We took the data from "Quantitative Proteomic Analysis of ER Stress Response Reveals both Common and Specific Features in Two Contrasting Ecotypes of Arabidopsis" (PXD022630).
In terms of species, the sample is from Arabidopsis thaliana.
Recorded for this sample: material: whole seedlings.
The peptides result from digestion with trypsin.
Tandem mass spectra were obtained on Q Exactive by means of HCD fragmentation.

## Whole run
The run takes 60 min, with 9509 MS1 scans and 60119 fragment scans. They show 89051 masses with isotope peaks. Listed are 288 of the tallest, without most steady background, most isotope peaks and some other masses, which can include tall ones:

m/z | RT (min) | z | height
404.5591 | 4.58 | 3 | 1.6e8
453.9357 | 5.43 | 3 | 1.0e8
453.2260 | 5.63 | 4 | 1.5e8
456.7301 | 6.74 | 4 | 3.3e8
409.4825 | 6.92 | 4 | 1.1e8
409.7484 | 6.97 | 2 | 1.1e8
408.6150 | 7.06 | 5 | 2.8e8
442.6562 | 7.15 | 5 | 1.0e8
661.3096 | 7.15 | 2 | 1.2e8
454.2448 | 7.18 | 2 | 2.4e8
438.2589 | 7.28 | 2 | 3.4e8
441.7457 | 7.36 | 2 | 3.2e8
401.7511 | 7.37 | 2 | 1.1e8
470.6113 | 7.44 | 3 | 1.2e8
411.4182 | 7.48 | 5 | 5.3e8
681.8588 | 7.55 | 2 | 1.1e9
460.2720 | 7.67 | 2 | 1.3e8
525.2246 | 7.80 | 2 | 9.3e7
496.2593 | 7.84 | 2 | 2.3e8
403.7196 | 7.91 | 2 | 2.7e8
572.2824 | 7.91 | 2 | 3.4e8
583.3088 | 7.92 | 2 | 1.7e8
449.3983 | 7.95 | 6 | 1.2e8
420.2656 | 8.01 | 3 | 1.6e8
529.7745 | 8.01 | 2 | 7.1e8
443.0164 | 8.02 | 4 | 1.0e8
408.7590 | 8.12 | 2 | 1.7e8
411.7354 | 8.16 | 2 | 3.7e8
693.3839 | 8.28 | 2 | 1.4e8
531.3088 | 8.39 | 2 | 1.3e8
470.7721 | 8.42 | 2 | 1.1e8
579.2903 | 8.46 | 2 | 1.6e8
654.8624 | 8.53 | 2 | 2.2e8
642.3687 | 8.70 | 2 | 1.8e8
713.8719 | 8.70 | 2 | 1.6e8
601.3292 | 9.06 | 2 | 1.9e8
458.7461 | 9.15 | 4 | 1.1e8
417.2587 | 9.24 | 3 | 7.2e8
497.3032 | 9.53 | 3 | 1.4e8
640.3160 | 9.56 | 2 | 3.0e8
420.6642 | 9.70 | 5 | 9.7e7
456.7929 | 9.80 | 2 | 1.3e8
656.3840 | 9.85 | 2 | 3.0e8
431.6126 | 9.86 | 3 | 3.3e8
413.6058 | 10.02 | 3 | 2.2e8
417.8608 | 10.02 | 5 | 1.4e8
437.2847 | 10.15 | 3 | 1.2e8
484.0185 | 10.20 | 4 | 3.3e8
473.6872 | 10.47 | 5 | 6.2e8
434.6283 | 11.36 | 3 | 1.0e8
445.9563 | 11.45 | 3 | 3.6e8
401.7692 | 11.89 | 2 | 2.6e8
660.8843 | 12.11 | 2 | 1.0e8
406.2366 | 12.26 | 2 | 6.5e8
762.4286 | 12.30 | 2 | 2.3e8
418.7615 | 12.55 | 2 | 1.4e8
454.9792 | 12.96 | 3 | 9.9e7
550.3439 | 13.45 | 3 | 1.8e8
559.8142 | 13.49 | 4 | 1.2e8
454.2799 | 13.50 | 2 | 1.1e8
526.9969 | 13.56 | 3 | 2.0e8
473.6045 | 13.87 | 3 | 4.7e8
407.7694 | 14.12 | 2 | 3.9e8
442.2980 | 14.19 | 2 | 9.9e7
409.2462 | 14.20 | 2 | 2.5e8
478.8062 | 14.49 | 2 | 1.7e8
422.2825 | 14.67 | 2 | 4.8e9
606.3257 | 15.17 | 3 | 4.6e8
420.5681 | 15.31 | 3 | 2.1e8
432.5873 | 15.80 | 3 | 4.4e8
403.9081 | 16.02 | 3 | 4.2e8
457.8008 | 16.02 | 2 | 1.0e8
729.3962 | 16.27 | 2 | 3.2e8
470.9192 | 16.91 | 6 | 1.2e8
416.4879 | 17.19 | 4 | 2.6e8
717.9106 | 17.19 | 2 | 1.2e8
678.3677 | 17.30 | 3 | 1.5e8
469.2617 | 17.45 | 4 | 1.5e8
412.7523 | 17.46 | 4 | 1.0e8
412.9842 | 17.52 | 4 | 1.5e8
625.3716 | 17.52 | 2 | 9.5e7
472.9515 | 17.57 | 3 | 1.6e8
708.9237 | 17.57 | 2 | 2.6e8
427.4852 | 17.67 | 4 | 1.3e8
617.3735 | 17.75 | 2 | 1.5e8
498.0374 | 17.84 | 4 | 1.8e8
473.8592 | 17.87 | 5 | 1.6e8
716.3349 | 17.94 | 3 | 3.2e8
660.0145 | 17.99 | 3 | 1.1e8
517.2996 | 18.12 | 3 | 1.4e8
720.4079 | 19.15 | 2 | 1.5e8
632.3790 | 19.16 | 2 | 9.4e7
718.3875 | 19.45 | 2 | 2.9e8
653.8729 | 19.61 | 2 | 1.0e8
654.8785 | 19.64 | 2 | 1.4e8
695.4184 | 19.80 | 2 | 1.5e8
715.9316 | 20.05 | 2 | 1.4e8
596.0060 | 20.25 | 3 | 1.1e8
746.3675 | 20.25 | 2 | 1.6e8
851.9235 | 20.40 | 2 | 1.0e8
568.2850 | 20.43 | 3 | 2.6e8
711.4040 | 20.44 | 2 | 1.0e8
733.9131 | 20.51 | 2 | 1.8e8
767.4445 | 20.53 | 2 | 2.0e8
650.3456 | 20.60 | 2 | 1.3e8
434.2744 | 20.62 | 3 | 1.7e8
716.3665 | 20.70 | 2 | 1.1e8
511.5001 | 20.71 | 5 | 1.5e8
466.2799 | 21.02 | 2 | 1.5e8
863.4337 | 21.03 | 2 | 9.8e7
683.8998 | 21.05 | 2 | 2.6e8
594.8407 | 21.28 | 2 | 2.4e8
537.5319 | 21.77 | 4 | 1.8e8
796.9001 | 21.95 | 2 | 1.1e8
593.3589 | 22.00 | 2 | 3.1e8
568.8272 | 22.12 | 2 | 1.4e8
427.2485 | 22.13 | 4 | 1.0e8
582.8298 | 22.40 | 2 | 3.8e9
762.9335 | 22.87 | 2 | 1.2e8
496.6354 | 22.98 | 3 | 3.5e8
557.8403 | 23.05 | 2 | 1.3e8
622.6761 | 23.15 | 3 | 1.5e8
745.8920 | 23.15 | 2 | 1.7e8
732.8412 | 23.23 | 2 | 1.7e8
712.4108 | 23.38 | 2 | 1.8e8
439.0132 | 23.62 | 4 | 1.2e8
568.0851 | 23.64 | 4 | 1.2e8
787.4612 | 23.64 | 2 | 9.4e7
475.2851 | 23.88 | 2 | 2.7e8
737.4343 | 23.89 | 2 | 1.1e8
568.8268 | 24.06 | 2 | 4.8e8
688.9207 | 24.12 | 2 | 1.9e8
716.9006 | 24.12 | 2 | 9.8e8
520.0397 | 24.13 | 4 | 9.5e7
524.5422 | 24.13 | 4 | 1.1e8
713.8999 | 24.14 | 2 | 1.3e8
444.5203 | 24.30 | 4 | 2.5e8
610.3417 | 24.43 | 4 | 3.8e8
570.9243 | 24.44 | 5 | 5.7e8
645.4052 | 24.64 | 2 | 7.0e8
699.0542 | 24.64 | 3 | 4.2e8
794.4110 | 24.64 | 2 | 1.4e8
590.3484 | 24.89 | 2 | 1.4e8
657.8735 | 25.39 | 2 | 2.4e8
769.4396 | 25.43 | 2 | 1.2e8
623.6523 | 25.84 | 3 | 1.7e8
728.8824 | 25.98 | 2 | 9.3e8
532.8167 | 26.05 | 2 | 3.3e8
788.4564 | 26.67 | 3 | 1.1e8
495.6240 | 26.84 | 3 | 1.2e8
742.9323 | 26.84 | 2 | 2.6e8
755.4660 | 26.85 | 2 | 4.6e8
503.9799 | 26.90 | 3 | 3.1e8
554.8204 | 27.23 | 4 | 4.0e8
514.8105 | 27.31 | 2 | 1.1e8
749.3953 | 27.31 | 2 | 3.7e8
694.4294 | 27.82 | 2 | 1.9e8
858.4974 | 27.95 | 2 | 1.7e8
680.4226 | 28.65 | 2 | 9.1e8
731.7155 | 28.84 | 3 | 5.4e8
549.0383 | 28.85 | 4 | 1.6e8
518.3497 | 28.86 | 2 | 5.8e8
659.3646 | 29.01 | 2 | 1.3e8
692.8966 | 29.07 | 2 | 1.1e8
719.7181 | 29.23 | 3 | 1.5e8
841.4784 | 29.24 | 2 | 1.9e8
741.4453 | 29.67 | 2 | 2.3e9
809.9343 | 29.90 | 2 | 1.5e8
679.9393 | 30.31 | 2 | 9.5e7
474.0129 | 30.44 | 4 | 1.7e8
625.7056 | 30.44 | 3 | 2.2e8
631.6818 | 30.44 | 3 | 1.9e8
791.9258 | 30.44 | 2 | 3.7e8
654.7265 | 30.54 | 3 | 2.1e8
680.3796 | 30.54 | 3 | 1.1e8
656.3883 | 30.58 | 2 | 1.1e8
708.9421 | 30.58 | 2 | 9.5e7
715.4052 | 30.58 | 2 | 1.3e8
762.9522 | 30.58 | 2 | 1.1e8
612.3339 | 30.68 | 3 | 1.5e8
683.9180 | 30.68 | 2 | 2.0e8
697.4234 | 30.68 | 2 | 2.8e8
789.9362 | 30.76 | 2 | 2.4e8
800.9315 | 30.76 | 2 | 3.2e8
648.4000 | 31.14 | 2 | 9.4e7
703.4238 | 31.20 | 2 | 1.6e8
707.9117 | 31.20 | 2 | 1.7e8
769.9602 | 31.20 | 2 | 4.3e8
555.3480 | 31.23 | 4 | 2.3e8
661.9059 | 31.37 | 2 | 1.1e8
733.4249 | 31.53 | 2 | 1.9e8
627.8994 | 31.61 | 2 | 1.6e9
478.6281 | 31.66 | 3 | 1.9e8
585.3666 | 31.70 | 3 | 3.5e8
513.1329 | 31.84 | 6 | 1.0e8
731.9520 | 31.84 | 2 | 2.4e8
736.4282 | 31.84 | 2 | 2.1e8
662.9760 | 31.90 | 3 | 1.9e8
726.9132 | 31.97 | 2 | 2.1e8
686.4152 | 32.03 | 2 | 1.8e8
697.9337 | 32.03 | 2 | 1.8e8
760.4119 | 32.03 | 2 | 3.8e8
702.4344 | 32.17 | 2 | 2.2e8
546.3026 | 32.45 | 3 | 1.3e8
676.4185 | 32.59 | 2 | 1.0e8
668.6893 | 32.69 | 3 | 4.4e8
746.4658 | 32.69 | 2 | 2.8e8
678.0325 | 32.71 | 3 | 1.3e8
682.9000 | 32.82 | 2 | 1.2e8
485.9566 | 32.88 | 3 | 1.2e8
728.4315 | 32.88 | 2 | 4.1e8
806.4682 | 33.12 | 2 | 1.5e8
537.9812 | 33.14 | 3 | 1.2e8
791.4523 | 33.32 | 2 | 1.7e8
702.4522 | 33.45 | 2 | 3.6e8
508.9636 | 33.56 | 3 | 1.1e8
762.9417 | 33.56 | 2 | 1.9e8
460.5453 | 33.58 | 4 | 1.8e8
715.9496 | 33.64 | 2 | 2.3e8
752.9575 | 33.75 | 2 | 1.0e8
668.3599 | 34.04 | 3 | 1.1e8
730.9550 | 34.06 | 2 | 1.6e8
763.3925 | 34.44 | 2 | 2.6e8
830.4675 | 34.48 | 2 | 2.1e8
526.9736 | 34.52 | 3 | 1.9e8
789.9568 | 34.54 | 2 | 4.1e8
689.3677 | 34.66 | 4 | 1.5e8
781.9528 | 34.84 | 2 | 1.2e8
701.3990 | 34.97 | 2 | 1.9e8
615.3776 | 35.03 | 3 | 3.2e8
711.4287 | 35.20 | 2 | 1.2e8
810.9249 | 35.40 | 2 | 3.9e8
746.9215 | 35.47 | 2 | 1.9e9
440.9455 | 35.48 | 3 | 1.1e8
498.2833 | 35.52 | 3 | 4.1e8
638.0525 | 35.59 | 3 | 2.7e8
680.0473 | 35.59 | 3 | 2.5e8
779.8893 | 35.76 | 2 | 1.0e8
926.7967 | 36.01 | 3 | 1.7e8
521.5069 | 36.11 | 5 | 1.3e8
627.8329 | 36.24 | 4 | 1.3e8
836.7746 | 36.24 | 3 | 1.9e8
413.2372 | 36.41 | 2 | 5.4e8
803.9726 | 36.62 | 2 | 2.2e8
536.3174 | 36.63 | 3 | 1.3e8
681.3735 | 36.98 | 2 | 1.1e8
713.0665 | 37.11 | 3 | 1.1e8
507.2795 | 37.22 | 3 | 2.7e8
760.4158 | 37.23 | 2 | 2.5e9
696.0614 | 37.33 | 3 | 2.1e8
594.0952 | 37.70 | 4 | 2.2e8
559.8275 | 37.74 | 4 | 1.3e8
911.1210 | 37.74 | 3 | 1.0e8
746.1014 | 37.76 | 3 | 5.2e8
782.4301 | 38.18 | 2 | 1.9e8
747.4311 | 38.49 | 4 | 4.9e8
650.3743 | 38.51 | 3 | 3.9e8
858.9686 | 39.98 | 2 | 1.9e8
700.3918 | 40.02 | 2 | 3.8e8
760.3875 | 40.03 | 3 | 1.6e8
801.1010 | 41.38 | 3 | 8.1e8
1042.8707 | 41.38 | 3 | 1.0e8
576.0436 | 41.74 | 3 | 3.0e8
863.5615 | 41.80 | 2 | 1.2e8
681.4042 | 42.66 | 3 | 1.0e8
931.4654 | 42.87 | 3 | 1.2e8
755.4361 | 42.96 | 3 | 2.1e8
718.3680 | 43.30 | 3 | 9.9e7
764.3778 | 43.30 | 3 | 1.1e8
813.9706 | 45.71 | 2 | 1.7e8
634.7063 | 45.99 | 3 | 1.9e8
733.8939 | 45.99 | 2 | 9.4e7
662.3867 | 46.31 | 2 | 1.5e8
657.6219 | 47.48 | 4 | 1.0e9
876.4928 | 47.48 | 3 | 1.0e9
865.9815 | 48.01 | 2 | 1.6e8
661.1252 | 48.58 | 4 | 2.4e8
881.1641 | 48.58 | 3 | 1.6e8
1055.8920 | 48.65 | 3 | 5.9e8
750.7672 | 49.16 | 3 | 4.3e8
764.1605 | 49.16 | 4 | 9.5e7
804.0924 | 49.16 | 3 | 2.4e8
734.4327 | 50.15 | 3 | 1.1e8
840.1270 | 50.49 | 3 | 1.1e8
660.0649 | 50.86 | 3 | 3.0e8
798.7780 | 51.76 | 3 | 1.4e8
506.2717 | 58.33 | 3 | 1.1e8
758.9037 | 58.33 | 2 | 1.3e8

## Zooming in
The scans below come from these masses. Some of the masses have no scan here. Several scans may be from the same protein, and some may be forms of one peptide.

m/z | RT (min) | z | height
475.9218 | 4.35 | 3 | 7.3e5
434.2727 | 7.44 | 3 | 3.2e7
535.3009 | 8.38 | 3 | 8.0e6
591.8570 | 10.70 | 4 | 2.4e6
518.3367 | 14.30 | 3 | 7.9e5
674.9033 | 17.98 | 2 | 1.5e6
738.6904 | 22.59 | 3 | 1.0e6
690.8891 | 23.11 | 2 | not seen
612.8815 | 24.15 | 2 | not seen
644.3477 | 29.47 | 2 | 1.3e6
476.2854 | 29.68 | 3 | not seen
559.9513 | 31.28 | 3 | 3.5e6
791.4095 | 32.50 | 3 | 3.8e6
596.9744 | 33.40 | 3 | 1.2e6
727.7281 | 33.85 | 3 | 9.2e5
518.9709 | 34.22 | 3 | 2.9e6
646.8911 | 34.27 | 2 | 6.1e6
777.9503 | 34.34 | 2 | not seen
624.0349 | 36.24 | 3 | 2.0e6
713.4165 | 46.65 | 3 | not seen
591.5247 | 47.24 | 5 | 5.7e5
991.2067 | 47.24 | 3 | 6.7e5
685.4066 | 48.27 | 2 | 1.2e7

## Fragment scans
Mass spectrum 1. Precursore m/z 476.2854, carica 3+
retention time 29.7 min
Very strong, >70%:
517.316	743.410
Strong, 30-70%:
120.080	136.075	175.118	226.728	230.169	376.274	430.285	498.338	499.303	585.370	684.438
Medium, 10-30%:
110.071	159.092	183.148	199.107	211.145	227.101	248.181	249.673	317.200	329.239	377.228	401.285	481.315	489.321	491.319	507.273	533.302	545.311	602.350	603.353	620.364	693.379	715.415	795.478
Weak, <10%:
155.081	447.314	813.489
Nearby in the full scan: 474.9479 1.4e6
Proposed sequence: (+229.16)-SLSPEVSPLLR (confidence 0.99)
Annotation: b3 = 517.316, b5 = 743.410, whole tag = 230.169, y5 = 585.370, y4 = 498.338, y1 = 175.118, y6 = 684.438, b2 = 430.285, a5 = 715.415, b1 = 317.200, y4²⁺ = 249.673, int. PE = 227.101, y3 = 401.285, int. PL-CO = 183.148, int. PE-CO = 199.107, a3 = 489.321, int. PL = 211.145, y4-NH3 = 481.315

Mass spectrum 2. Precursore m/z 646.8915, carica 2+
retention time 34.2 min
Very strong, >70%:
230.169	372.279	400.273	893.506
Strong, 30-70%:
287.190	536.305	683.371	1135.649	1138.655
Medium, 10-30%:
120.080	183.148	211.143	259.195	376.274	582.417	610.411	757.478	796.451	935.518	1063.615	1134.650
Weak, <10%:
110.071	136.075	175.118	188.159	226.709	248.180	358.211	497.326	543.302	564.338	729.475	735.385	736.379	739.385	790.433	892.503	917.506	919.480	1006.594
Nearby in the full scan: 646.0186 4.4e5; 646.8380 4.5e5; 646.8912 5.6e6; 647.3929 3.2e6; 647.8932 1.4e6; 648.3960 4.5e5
Proposed sequence: (+229.16)-GLPLFC(+57.02)K(+229.16) (confidence 0.99)
Annotation: y5 = 893.506, whole tag = 230.169, b2 = 400.273, a2 = 372.279, b1 = 287.190, y3 = 683.371, y2 = 536.305, y1 = 376.274, b4 = 610.411, b5 = 757.478, imm. F = 120.080, y4 = 796.451, int. LP-CO = 183.148, a1 = 259.195, int. LP = 211.143, a4 = 582.417, b3 = 497.326, y6 = 1006.594, a5 = 729.475, b6 = 917.506, int. PLF = 358.211

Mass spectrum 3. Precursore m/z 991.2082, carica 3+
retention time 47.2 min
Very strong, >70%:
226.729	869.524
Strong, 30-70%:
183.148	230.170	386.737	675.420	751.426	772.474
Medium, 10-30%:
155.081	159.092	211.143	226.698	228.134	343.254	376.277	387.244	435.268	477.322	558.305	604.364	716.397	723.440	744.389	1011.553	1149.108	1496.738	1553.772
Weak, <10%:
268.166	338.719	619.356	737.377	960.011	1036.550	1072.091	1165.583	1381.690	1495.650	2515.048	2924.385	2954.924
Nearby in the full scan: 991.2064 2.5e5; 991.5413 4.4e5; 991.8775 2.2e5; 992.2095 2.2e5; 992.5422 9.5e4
Proposed sequence: (+229.16)-LFNFPSTETNDGPIVQLPPPTTK(+229.16) (confidence 0.45); alternatively (+229.16)-IFNFPSTETNDGPIVQLPPPTTK(+229.16) (confidence 0.45)
Annotation under the best match: y6 = 869.524, y5 = 772.474, int. PI-CO = 183.148, b4 = 751.426, y4 = 675.420, y5²⁺ = 386.737, whole tag = 230.170, b3 = 604.364, y6²⁺ = 435.268, y5²⁺ iso1 = 387.244, y1 = 376.277, int. PI = 211.143, int. VQ = 228.134, b1 = 343.254, a4 = 723.440, int. GP = 155.081, y2 = 477.322, b7 = 1036.550, y16-NH3²⁺ = 960.011, int. GPI = 268.166, b8 = 1165.583

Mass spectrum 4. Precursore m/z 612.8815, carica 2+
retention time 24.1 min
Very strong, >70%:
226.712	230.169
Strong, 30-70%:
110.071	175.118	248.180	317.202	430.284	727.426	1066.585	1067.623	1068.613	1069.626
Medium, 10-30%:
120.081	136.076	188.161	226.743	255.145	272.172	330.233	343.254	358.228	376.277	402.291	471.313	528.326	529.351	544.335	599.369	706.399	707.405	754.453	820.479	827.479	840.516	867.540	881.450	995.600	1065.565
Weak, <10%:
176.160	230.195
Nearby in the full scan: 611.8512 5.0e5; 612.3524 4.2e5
Proposed sequence: (+229.16)-QLGAQLIPR (confidence 0.98)
Annotation: whole tag = 230.169, y1 = 175.118, b5 = 727.426, b6 = 840.516, y2-NH3 = 255.145, b4 = 599.369, b1 = 358.228, y2 = 272.172, b3 = 528.326, b2 = 471.313, y7 = 754.453, y8 = 867.540, a1 = 330.233

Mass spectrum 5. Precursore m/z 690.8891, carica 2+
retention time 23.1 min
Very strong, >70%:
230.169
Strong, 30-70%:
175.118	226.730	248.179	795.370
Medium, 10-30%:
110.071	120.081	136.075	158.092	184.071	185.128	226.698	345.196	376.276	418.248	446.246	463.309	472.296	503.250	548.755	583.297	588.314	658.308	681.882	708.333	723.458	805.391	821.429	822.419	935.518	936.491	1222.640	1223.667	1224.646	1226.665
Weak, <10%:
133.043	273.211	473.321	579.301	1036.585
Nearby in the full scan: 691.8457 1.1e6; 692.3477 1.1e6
Proposed sequence: (+229.16)-DTPDFISK(+229.16) (confidence 0.99)
Annotation: whole tag = 230.169, y1 = 376.276, b1 = 345.196, y2 = 463.309, y4 = 723.458, parent-H2O²⁺ = 681.882, imm. F = 120.081, a2 = 418.248, b5 = 805.391, b2 = 446.246, y7 = 1036.585

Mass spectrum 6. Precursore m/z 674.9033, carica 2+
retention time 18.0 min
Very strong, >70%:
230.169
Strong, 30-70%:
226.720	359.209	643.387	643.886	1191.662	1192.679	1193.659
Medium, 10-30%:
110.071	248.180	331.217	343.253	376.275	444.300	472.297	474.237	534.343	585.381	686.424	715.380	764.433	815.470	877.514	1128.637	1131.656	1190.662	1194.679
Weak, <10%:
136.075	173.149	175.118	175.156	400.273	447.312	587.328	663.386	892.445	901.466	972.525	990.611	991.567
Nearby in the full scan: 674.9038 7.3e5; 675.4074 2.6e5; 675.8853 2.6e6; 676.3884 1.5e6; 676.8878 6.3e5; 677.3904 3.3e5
Proposed sequence: (+229.16)-EILTEGTK(+229.16) (confidence 0.99)
Annotation: whole tag = 230.169, b1 = 359.209, y1 = 376.275, y6 = 877.514, y3 = 534.343, y5 = 764.433, b2 = 472.297, b3 = 585.381, b4 = 686.424, a2 = 444.300, b5 = 815.470, a1 = 331.217, y4 = 663.386, y7 = 990.611

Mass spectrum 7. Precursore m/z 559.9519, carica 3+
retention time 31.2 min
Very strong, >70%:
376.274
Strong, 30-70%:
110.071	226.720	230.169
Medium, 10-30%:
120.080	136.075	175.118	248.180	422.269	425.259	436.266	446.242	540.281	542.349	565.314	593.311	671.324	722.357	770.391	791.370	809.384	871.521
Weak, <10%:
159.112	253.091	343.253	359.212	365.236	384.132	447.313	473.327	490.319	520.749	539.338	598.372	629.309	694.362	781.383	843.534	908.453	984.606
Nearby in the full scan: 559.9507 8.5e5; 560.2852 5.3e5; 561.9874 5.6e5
Proposed sequence: (+229.16)-ESFESVVMDHLR (confidence 0.99)
Annotation: imm. H = 110.071, whole tag = 230.169, b4 = 722.357, b5 = 809.384, y3 = 425.259, imm. F = 120.080, y5 = 671.324, b2 = 446.242, y6 = 770.391, b5-H2O = 791.370, y1 = 175.118, b3 = 593.311, y4 = 540.281, a3 = 565.314, a5 = 781.383, b1 = 359.212, int. MDH = 384.132, a4 = 694.362, b6 = 908.453, int. DH = 253.091

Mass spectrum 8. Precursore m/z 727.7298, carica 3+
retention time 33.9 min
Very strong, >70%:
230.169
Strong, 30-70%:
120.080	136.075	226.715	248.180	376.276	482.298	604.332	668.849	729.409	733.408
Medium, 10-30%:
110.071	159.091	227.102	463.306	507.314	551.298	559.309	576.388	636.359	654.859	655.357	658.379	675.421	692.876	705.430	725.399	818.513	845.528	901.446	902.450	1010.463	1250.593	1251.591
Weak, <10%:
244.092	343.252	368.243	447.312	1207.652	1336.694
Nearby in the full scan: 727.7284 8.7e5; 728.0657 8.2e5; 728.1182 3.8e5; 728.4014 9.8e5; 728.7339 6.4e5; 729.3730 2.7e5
Proposed sequence: (+229.16)-SQNVQDYEGIIELSK(+229.16) (confidence 0.99)
Annotation: whole tag = 230.169, y1 = 376.276, imm. Y = 136.075, y2 = 463.306, y3 = 576.388, b6 = 901.446, y4 = 705.430, b4 = 658.379, b9 iso1 = 1251.591, b3 = 559.309, y5 = 818.513, b9 = 1250.593

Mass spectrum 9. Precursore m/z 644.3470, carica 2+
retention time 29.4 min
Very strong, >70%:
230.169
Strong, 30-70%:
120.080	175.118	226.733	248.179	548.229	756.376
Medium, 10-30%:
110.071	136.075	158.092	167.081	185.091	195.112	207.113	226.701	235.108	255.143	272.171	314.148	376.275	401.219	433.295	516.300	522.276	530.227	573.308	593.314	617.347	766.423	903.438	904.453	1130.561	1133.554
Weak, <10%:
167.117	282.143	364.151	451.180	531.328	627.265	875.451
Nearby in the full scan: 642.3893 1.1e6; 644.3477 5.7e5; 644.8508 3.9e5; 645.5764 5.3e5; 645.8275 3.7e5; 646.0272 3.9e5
Proposed sequence: (+229.16)-YEAYFLPR (confidence 0.99)
Annotation: whole tag = 230.169, imm. F = 120.080, b4 = 756.376, y1 = 175.118, imm. Y = 136.075, b5 = 903.438, y2-NH3 = 255.143, b3 = 593.314, b5 iso1 = 904.453, y2 = 272.171, b2 = 522.276, y6 = 766.423, y1-NH3 = 158.092, a5 = 875.451, int. EAY = 364.151

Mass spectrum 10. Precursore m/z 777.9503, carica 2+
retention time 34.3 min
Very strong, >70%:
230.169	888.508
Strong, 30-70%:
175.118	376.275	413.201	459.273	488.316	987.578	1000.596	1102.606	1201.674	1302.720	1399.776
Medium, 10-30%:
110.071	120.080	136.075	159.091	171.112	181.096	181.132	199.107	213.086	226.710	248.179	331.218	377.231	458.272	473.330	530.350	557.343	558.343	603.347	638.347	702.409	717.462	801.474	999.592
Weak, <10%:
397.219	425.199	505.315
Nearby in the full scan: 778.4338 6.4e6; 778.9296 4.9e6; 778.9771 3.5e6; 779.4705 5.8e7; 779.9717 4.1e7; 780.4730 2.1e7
Proposed sequence: (+229.16)-SRHGNGRQGK(+229.16) (confidence 0.80)
Annotation: whole tag = 230.169, y6 = 888.508, y1 = 376.275, imm. H = 110.071, y4 = 717.462

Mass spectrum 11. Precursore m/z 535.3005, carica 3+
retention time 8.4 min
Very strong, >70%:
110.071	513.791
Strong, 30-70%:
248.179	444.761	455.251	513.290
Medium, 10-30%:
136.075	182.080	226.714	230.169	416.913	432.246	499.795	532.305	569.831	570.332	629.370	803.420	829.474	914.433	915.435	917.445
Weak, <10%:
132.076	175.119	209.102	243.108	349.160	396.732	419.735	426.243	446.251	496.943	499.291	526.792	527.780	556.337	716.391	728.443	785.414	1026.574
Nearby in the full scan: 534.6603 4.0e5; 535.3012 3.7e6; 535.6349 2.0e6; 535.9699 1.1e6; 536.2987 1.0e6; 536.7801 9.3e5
Proposed sequence: (+229.16)-NSTPSSLRRSNR (confidence 0.60)
Annotation: y7²⁺ = 444.761, b4 = 629.370, b6 = 803.420, b3 = 532.305, y1 = 175.119, b8-H2O²⁺ = 527.780, b5 = 716.391, b6-H2O = 785.414

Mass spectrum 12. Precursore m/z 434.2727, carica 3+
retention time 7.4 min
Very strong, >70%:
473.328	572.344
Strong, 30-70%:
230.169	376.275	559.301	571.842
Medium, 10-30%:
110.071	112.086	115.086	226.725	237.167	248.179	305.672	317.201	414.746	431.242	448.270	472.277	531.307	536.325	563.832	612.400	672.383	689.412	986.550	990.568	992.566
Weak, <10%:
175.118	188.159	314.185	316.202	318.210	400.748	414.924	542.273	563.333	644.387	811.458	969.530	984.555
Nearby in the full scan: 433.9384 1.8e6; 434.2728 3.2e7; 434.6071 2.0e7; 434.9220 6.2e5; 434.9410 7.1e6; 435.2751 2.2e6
Proposed sequence: (+229.16)-SNQLRPK(+229.16) (confidence 0.99)
Annotation: y2 = 473.328, whole tag = 230.169, b3 = 559.301, y1 = 376.275, b2 = 431.242, y2²⁺ = 237.167, y3-NH3 = 612.400, b5²⁺ = 414.746, b4 = 672.383, a3 = 531.307, imm. R-NH3 = 112.086, y4³⁺ = 248.179, b1 = 317.201, b5-NH3 = 811.458, b3-NH3 = 542.273, a4 = 644.387

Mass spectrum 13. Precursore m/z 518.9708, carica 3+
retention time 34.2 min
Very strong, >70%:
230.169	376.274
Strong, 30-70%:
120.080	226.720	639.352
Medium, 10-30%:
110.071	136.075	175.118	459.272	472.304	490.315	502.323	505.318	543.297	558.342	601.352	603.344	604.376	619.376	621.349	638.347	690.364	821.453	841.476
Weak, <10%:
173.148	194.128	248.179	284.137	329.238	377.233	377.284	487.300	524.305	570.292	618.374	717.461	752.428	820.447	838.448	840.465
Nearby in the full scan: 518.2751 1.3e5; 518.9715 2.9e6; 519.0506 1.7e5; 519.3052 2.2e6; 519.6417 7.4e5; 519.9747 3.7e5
Proposed sequence: (+229.16)-FFNLSVQNK(+229.16) (confidence 0.99)
Annotation: whole tag = 230.169, y1 = 376.274, imm. F = 120.080, b3 = 638.347, y2 = 490.315, y3-NH3 = 601.352, y2-H2O = 472.304, b2 = 524.305, y3 = 618.374, b5-H2O = 820.447, y1 iso1 = 377.284, b1 = 377.233

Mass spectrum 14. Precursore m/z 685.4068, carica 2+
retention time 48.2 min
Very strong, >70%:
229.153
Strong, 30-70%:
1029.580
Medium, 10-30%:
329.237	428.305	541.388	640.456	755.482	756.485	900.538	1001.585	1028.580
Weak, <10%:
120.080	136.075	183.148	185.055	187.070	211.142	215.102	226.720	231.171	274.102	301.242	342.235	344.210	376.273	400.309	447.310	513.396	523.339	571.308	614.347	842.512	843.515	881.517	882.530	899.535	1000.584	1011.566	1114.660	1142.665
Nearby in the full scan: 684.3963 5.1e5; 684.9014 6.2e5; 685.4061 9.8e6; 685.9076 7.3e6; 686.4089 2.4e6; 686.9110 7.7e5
Proposed sequence: (+229.16)-VVIVDSGELPL (confidence 0.99)
Annotation: y2 = 229.153, b3 = 541.388, b2 = 428.305, b1 = 329.237, b5 = 755.482, b8 = 1028.580, b4 = 640.456, b7 = 899.535, a1 = 301.242, a8 = 1000.584, b6 = 842.512, int. GE = 187.070, a3 = 513.396, a2 = 400.309, y3 = 342.235, y2-H2O = 211.142, b7-H2O = 881.517, int. SGE = 274.102, int. VD = 215.102

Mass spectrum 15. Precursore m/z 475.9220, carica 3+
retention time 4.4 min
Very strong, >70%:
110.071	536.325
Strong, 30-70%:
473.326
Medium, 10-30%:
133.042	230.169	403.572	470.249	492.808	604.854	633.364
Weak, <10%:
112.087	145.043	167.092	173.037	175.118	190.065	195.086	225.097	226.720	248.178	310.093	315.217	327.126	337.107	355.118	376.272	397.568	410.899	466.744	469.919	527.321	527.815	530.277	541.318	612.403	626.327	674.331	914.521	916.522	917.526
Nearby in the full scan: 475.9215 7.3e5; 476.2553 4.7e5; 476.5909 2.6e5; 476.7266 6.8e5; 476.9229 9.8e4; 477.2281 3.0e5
Proposed sequence: C(+57.02)GHSNQLRPK(+229.16) (confidence 0.99)
Annotation: imm. H = 110.071, y7²⁺ = 536.325, y2 = 473.326, y6²⁺ = 492.808, y8³⁺ = 403.572, whole tag = 230.169, y8²⁺ = 604.854, parent-NH3³⁺ = 470.249, y9²⁺ = 633.364, a1 = 133.042, int. GH = 195.086, int. GH-CO = 167.092, y3-NH3 = 612.403, b3 = 355.118, y1 = 376.272, a2 = 190.065, a3 = 327.126, b3-H2O = 337.107, y7-NH3²⁺ = 527.815, y3²⁺ = 315.217, imm. R-NH3 = 112.087, int. HS = 225.097, y7-H2O²⁺ = 527.321, parent-H2O³⁺ = 469.919

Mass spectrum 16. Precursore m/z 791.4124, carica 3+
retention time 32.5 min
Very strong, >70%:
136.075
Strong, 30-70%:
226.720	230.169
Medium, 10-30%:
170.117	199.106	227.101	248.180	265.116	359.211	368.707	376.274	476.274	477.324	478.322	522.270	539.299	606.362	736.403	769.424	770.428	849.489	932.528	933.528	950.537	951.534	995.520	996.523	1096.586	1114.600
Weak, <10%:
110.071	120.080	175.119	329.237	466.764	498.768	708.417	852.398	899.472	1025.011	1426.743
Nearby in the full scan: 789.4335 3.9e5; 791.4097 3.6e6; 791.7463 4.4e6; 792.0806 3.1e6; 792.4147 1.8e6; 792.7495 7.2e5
Proposed sequence: no confident match

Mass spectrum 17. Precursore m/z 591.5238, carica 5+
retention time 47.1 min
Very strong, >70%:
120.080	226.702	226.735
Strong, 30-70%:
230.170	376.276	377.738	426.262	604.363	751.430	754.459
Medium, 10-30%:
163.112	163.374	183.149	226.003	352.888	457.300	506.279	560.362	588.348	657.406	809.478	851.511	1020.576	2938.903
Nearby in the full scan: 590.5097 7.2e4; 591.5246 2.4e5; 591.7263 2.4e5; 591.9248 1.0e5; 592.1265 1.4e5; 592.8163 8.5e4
Proposed sequence: (+229.16)-LFNFPSTETNDGPIVQLPPPTT(-18.01)K(+229.16) (confidence 0.15); alternatively (+229.16)-LFNFPSTETNDGPIVQLPPPT(-18.01)TK(+229.16) (confidence 0.10); alternatively (+229.16)-IFNFPSTETNDGPIVQLPPPT(-18.01)TK(+229.16) (confidence 0.10)
Annotation under the best match: imm. F = 120.080, b3 = 604.363, y6²⁺ = 426.262, y5²⁺ = 377.738, y1 = 376.276, b4 = 751.430, whole tag = 230.170, y5 = 754.459, y4 = 657.406, y6 = 851.511, y3 = 560.362

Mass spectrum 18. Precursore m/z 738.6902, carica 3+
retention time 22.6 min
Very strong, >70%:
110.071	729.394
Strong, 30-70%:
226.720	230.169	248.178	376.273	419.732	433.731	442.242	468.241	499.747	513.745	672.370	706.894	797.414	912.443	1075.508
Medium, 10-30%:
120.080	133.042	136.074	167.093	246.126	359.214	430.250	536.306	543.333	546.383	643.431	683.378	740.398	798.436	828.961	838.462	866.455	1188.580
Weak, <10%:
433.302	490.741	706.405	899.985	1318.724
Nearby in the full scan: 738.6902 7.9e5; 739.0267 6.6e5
Proposed sequence: (+229.16)-EALEGHC(+57.02)IYDGGFC(+57.02)K(+229.16) (confidence 0.99)
Annotation: imm. H = 110.071, b5 = 729.394, whole tag = 230.169, b6²⁺ = 433.731, b7²⁺ = 513.745, y5 = 797.414, y1 = 376.273, b4 = 672.370, y7 = 1075.508, y6 = 912.443, imm. C(cam) = 133.042, b3 = 543.333, imm. Y = 136.074, b6 = 866.455, a6 = 838.462, y2 = 536.306, y3 = 683.378, y4 = 740.398, y8 = 1188.580, b2 = 430.250, b1 = 359.214, imm. F = 120.080

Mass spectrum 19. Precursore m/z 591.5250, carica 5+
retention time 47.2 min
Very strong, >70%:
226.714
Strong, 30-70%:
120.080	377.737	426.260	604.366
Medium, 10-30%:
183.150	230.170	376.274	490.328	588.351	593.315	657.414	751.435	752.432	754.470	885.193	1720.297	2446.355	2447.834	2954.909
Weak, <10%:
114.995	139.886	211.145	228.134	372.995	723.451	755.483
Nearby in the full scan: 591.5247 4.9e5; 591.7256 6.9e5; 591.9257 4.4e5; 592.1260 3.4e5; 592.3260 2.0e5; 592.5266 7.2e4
Proposed sequence: (+229.16)-LFNFPSTETNDGPIVQLPPPTT(-18.01)K(+229.16) (confidence 0.15); alternatively (+229.16)-LFNFPSTETNDGPIVQLPPPT(-18.01)TK(+229.16) (confidence 0.10); alternatively (+229.16)-IFNFPSTETNDGPIVQLPPPT(-18.01)TK(+229.16) (confidence 0.10)
Annotation under the best match: imm. F = 120.080, b3 = 604.366, y6²⁺ = 426.260, y5²⁺ = 377.737, b4 = 751.435, whole tag = 230.170, y5 = 754.470, y1 = 376.274, int. PI-CO = 183.150, b2 = 490.328, y4 = 657.414, y5 iso1 = 755.483, int. VQ = 228.134, int. PI = 211.145

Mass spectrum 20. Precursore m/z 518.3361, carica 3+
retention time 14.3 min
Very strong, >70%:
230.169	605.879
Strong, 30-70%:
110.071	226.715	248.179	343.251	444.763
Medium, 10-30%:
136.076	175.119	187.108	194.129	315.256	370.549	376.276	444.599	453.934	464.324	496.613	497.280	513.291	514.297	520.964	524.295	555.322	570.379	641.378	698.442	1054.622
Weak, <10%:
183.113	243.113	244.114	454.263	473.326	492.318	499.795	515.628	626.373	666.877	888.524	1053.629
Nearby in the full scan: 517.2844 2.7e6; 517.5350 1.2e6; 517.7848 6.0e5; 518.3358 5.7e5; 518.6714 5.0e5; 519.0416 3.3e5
Proposed sequence: (+229.16)-LPGEK(+229.16)PPK(+229.16) (confidence 0.90)
Annotation: whole tag = 230.169, y7²⁺ = 605.879, b1 = 343.251, a1 = 315.256, y3 = 570.379, y1 = 376.276, y4²⁺ = 464.324, int. PGEK(+229.16) = 641.378, y2 = 473.326, b4 = 626.373, b5²⁺ = 492.318

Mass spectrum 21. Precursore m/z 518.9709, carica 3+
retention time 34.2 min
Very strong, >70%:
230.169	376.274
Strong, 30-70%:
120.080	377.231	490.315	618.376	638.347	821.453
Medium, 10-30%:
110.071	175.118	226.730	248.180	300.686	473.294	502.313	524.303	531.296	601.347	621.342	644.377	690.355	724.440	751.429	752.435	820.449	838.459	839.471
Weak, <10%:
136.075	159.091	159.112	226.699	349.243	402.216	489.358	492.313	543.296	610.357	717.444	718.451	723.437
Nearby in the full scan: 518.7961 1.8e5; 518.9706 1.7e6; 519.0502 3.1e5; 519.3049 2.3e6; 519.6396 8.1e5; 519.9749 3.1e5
Same precursor as scan 13 and at about the same time. Recurring here: that scan's b2, b3, y1, y2 and y3.
Proposed sequence: (+229.16)-FFNLSVQNK(+229.16) (confidence 0.99)
Annotation: whole tag = 230.169, y1 = 376.274, b3 = 638.347, y2 = 490.315, imm. F = 120.080, y3 = 618.376, b2 = 524.303, y3-NH3 = 601.347, b5-H2O = 820.449, b4 = 751.429, b5 = 838.459, y2-NH3 = 473.294, a3 = 610.357, a4 = 723.437, a1 = 349.243, y4 = 717.444

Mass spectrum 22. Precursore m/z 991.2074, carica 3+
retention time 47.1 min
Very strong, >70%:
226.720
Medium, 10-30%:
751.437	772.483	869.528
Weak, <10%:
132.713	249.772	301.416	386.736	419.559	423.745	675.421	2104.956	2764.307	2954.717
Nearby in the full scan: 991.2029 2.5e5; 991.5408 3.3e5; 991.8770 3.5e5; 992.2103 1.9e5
Proposed sequence: (+229.16)-LFNFPSTETNDGPIVQLPPPTTK(+229.16) (confidence 0.30); alternatively (+229.16)-IFNFPSTETNDGPIVQLPPPTTK(+229.16) (confidence 0.30)
Annotation under the best match: y6 = 869.528, y5 = 772.483, b4 = 751.437, y5²⁺ = 386.736, y4 = 675.421

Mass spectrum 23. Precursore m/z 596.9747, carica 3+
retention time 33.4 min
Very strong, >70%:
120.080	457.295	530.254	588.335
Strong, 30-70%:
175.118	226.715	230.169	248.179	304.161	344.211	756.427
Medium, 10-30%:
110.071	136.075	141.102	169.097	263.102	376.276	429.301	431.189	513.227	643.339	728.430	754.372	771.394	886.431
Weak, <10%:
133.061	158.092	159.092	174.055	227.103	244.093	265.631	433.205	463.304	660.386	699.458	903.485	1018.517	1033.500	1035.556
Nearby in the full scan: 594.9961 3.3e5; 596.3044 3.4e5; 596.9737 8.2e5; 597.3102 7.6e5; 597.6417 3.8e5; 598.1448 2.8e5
Proposed sequence: (+229.16)-NIMPAFDQLPEER (confidence 0.99)
Annotation: imm. F = 120.080, b3 = 588.335, y4 = 530.254, b2 = 457.295, whole tag = 230.169, b5 = 756.427, y1 = 175.118, y2 = 304.161, b1 = 344.211, y4-NH3 = 513.227, a2 = 429.301, y6 = 771.394, int. PAFD = 431.189, y5 = 643.339, y7 = 886.431, int. PA = 169.097, int. PA-CO = 141.102, a5 = 728.430, y6-NH3 = 754.372, int. FD = 263.102, y4²⁺ = 265.631, b7 = 1018.517, int. DQ = 244.093, y8 = 1033.500, int. PE = 227.103, y3 = 433.205, b6 = 903.485, y1-NH3 = 158.092

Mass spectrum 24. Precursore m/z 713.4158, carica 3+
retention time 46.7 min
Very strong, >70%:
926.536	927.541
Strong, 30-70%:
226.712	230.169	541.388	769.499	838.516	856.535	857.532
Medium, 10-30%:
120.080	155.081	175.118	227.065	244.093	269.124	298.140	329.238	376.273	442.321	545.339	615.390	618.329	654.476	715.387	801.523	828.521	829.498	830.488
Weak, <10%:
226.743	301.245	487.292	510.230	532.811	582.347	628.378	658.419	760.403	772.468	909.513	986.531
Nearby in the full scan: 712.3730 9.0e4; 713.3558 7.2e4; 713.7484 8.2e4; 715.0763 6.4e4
Proposed sequence: (+229.16)-VLVLDSIQDPGNLGTLVR (confidence 0.99)
Annotation: y9 = 926.536, b3 = 541.388, b5 = 769.499, b6 = 856.535, whole tag = 230.169, b6-H2O = 838.516, y1 = 175.118, b2 = 442.321, b4 = 654.476, b1 = 329.238, y8 = 829.498, y5 = 545.339, y8 iso1 = 830.488, int. PGN = 269.124, int. QD = 244.093, int. PG = 155.081, y9-NH3 = 909.513, a1 = 301.245, y6 = 658.419, y7 = 772.468

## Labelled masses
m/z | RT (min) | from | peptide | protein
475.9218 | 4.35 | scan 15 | C(+57.02)GHSNQLRPK(+229.16) | RPL40A
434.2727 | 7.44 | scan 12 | (+229.16)-SNQLRPK(+229.16) | RPL40A
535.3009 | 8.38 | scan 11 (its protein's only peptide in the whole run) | (+229.16)-NSTPSSLRRSNR (uncertain) | MOM1, if the peptide is right (rests on one peptide)
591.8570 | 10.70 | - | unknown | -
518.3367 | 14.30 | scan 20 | (+229.16)-LPGEK(+229.16)PPK(+229.16) | At2g37990
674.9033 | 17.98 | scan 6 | (+229.16)-EILTEGTK(+229.16) | At2g37990
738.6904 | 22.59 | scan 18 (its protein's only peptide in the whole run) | (+229.16)-EALEGHC(+57.02)IYDGGFC(+57.02)K(+229.16) | hypothetical protein (A0A7G2FK42) (rests on one peptide)
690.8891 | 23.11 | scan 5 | (+229.16)-DTPDFISK(+229.16) | hypothetical protein (A0A7G2DTN6)
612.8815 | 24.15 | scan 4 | (+229.16)-QLGAQLIPR | hypothetical protein (A0A7G2DTN6)
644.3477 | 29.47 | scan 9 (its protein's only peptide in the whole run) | (+229.16)-YEAYFLPR | AT5g16950/F2K13_100 (Q9LFK6) (rests on one peptide)
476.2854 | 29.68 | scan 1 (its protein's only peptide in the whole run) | (+229.16)-SLSPEVSPLLR | RPI4 (rests on one peptide)
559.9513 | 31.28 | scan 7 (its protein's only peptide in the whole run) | (+229.16)-ESFESVVMDHLR | RGTB2 (or a close relative) (rests on one peptide)
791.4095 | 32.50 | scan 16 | unknown | -
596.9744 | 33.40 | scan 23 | (+229.16)-NIMPAFDQLPEER | hypothetical protein (A0A7G2DTN6)
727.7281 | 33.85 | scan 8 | (+229.16)-SQNVQDYEGIIELSK(+229.16) | hypothetical protein (A0A7G2DTN6)
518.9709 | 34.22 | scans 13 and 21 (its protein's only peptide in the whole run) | (+229.16)-FFNLSVQNK(+229.16) | WHY1 (or a close relative) (rests on one peptide)
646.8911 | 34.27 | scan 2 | (+229.16)-GLPLFC(+57.02)K(+229.16) | hypothetical protein (A0A7G2DTN6)
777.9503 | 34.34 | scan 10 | (+229.16)-SRHGNGRQGK(+229.16) (uncertain) | -
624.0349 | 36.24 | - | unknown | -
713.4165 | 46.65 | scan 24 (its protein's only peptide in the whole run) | (+229.16)-VLVLDSIQDPGNLGTLVR | F20D10.140 (rests on one peptide)
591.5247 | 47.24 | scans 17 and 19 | (+229.16)-LFNFPSTETNDGPIVQLPPPTT(-18.01)K(+229.16) (only a guess) | At2g37990, if the peptide is right
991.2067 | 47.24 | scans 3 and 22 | (+229.16)-LFNFPSTETNDGPIVQLPPPTTK(+229.16) (I or L uncertain) | At2g37990
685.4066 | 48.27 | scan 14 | (+229.16)-VVIVDSGELPL | CYP20-1

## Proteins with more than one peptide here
- Scans 2, 4, 5, 8 and 23: 5 peptides of hypothetical protein (AT9943_LOCUS2421, A0A7G2DTN6). These scans cover residues 29-43, 50-58, 92-106 and 282-294 of its 576 residues.
- Scans 3, 6 and 20: 3 peptides of Ribosome biogenesis regulatory protein homolog (At2g37990, Q9SH88). These scans cover residues 40-47, 56-78 and 231-238 of its 318 residues. Scans 17, 19 and 22 may belong here too.
- Scans 12 and 15: 2 peptides of Ubiquitin-ribosomal protein eL40z fusion protein (RPL40A, B9DHA6). These scans cover residues 115-124 of its 128 residues.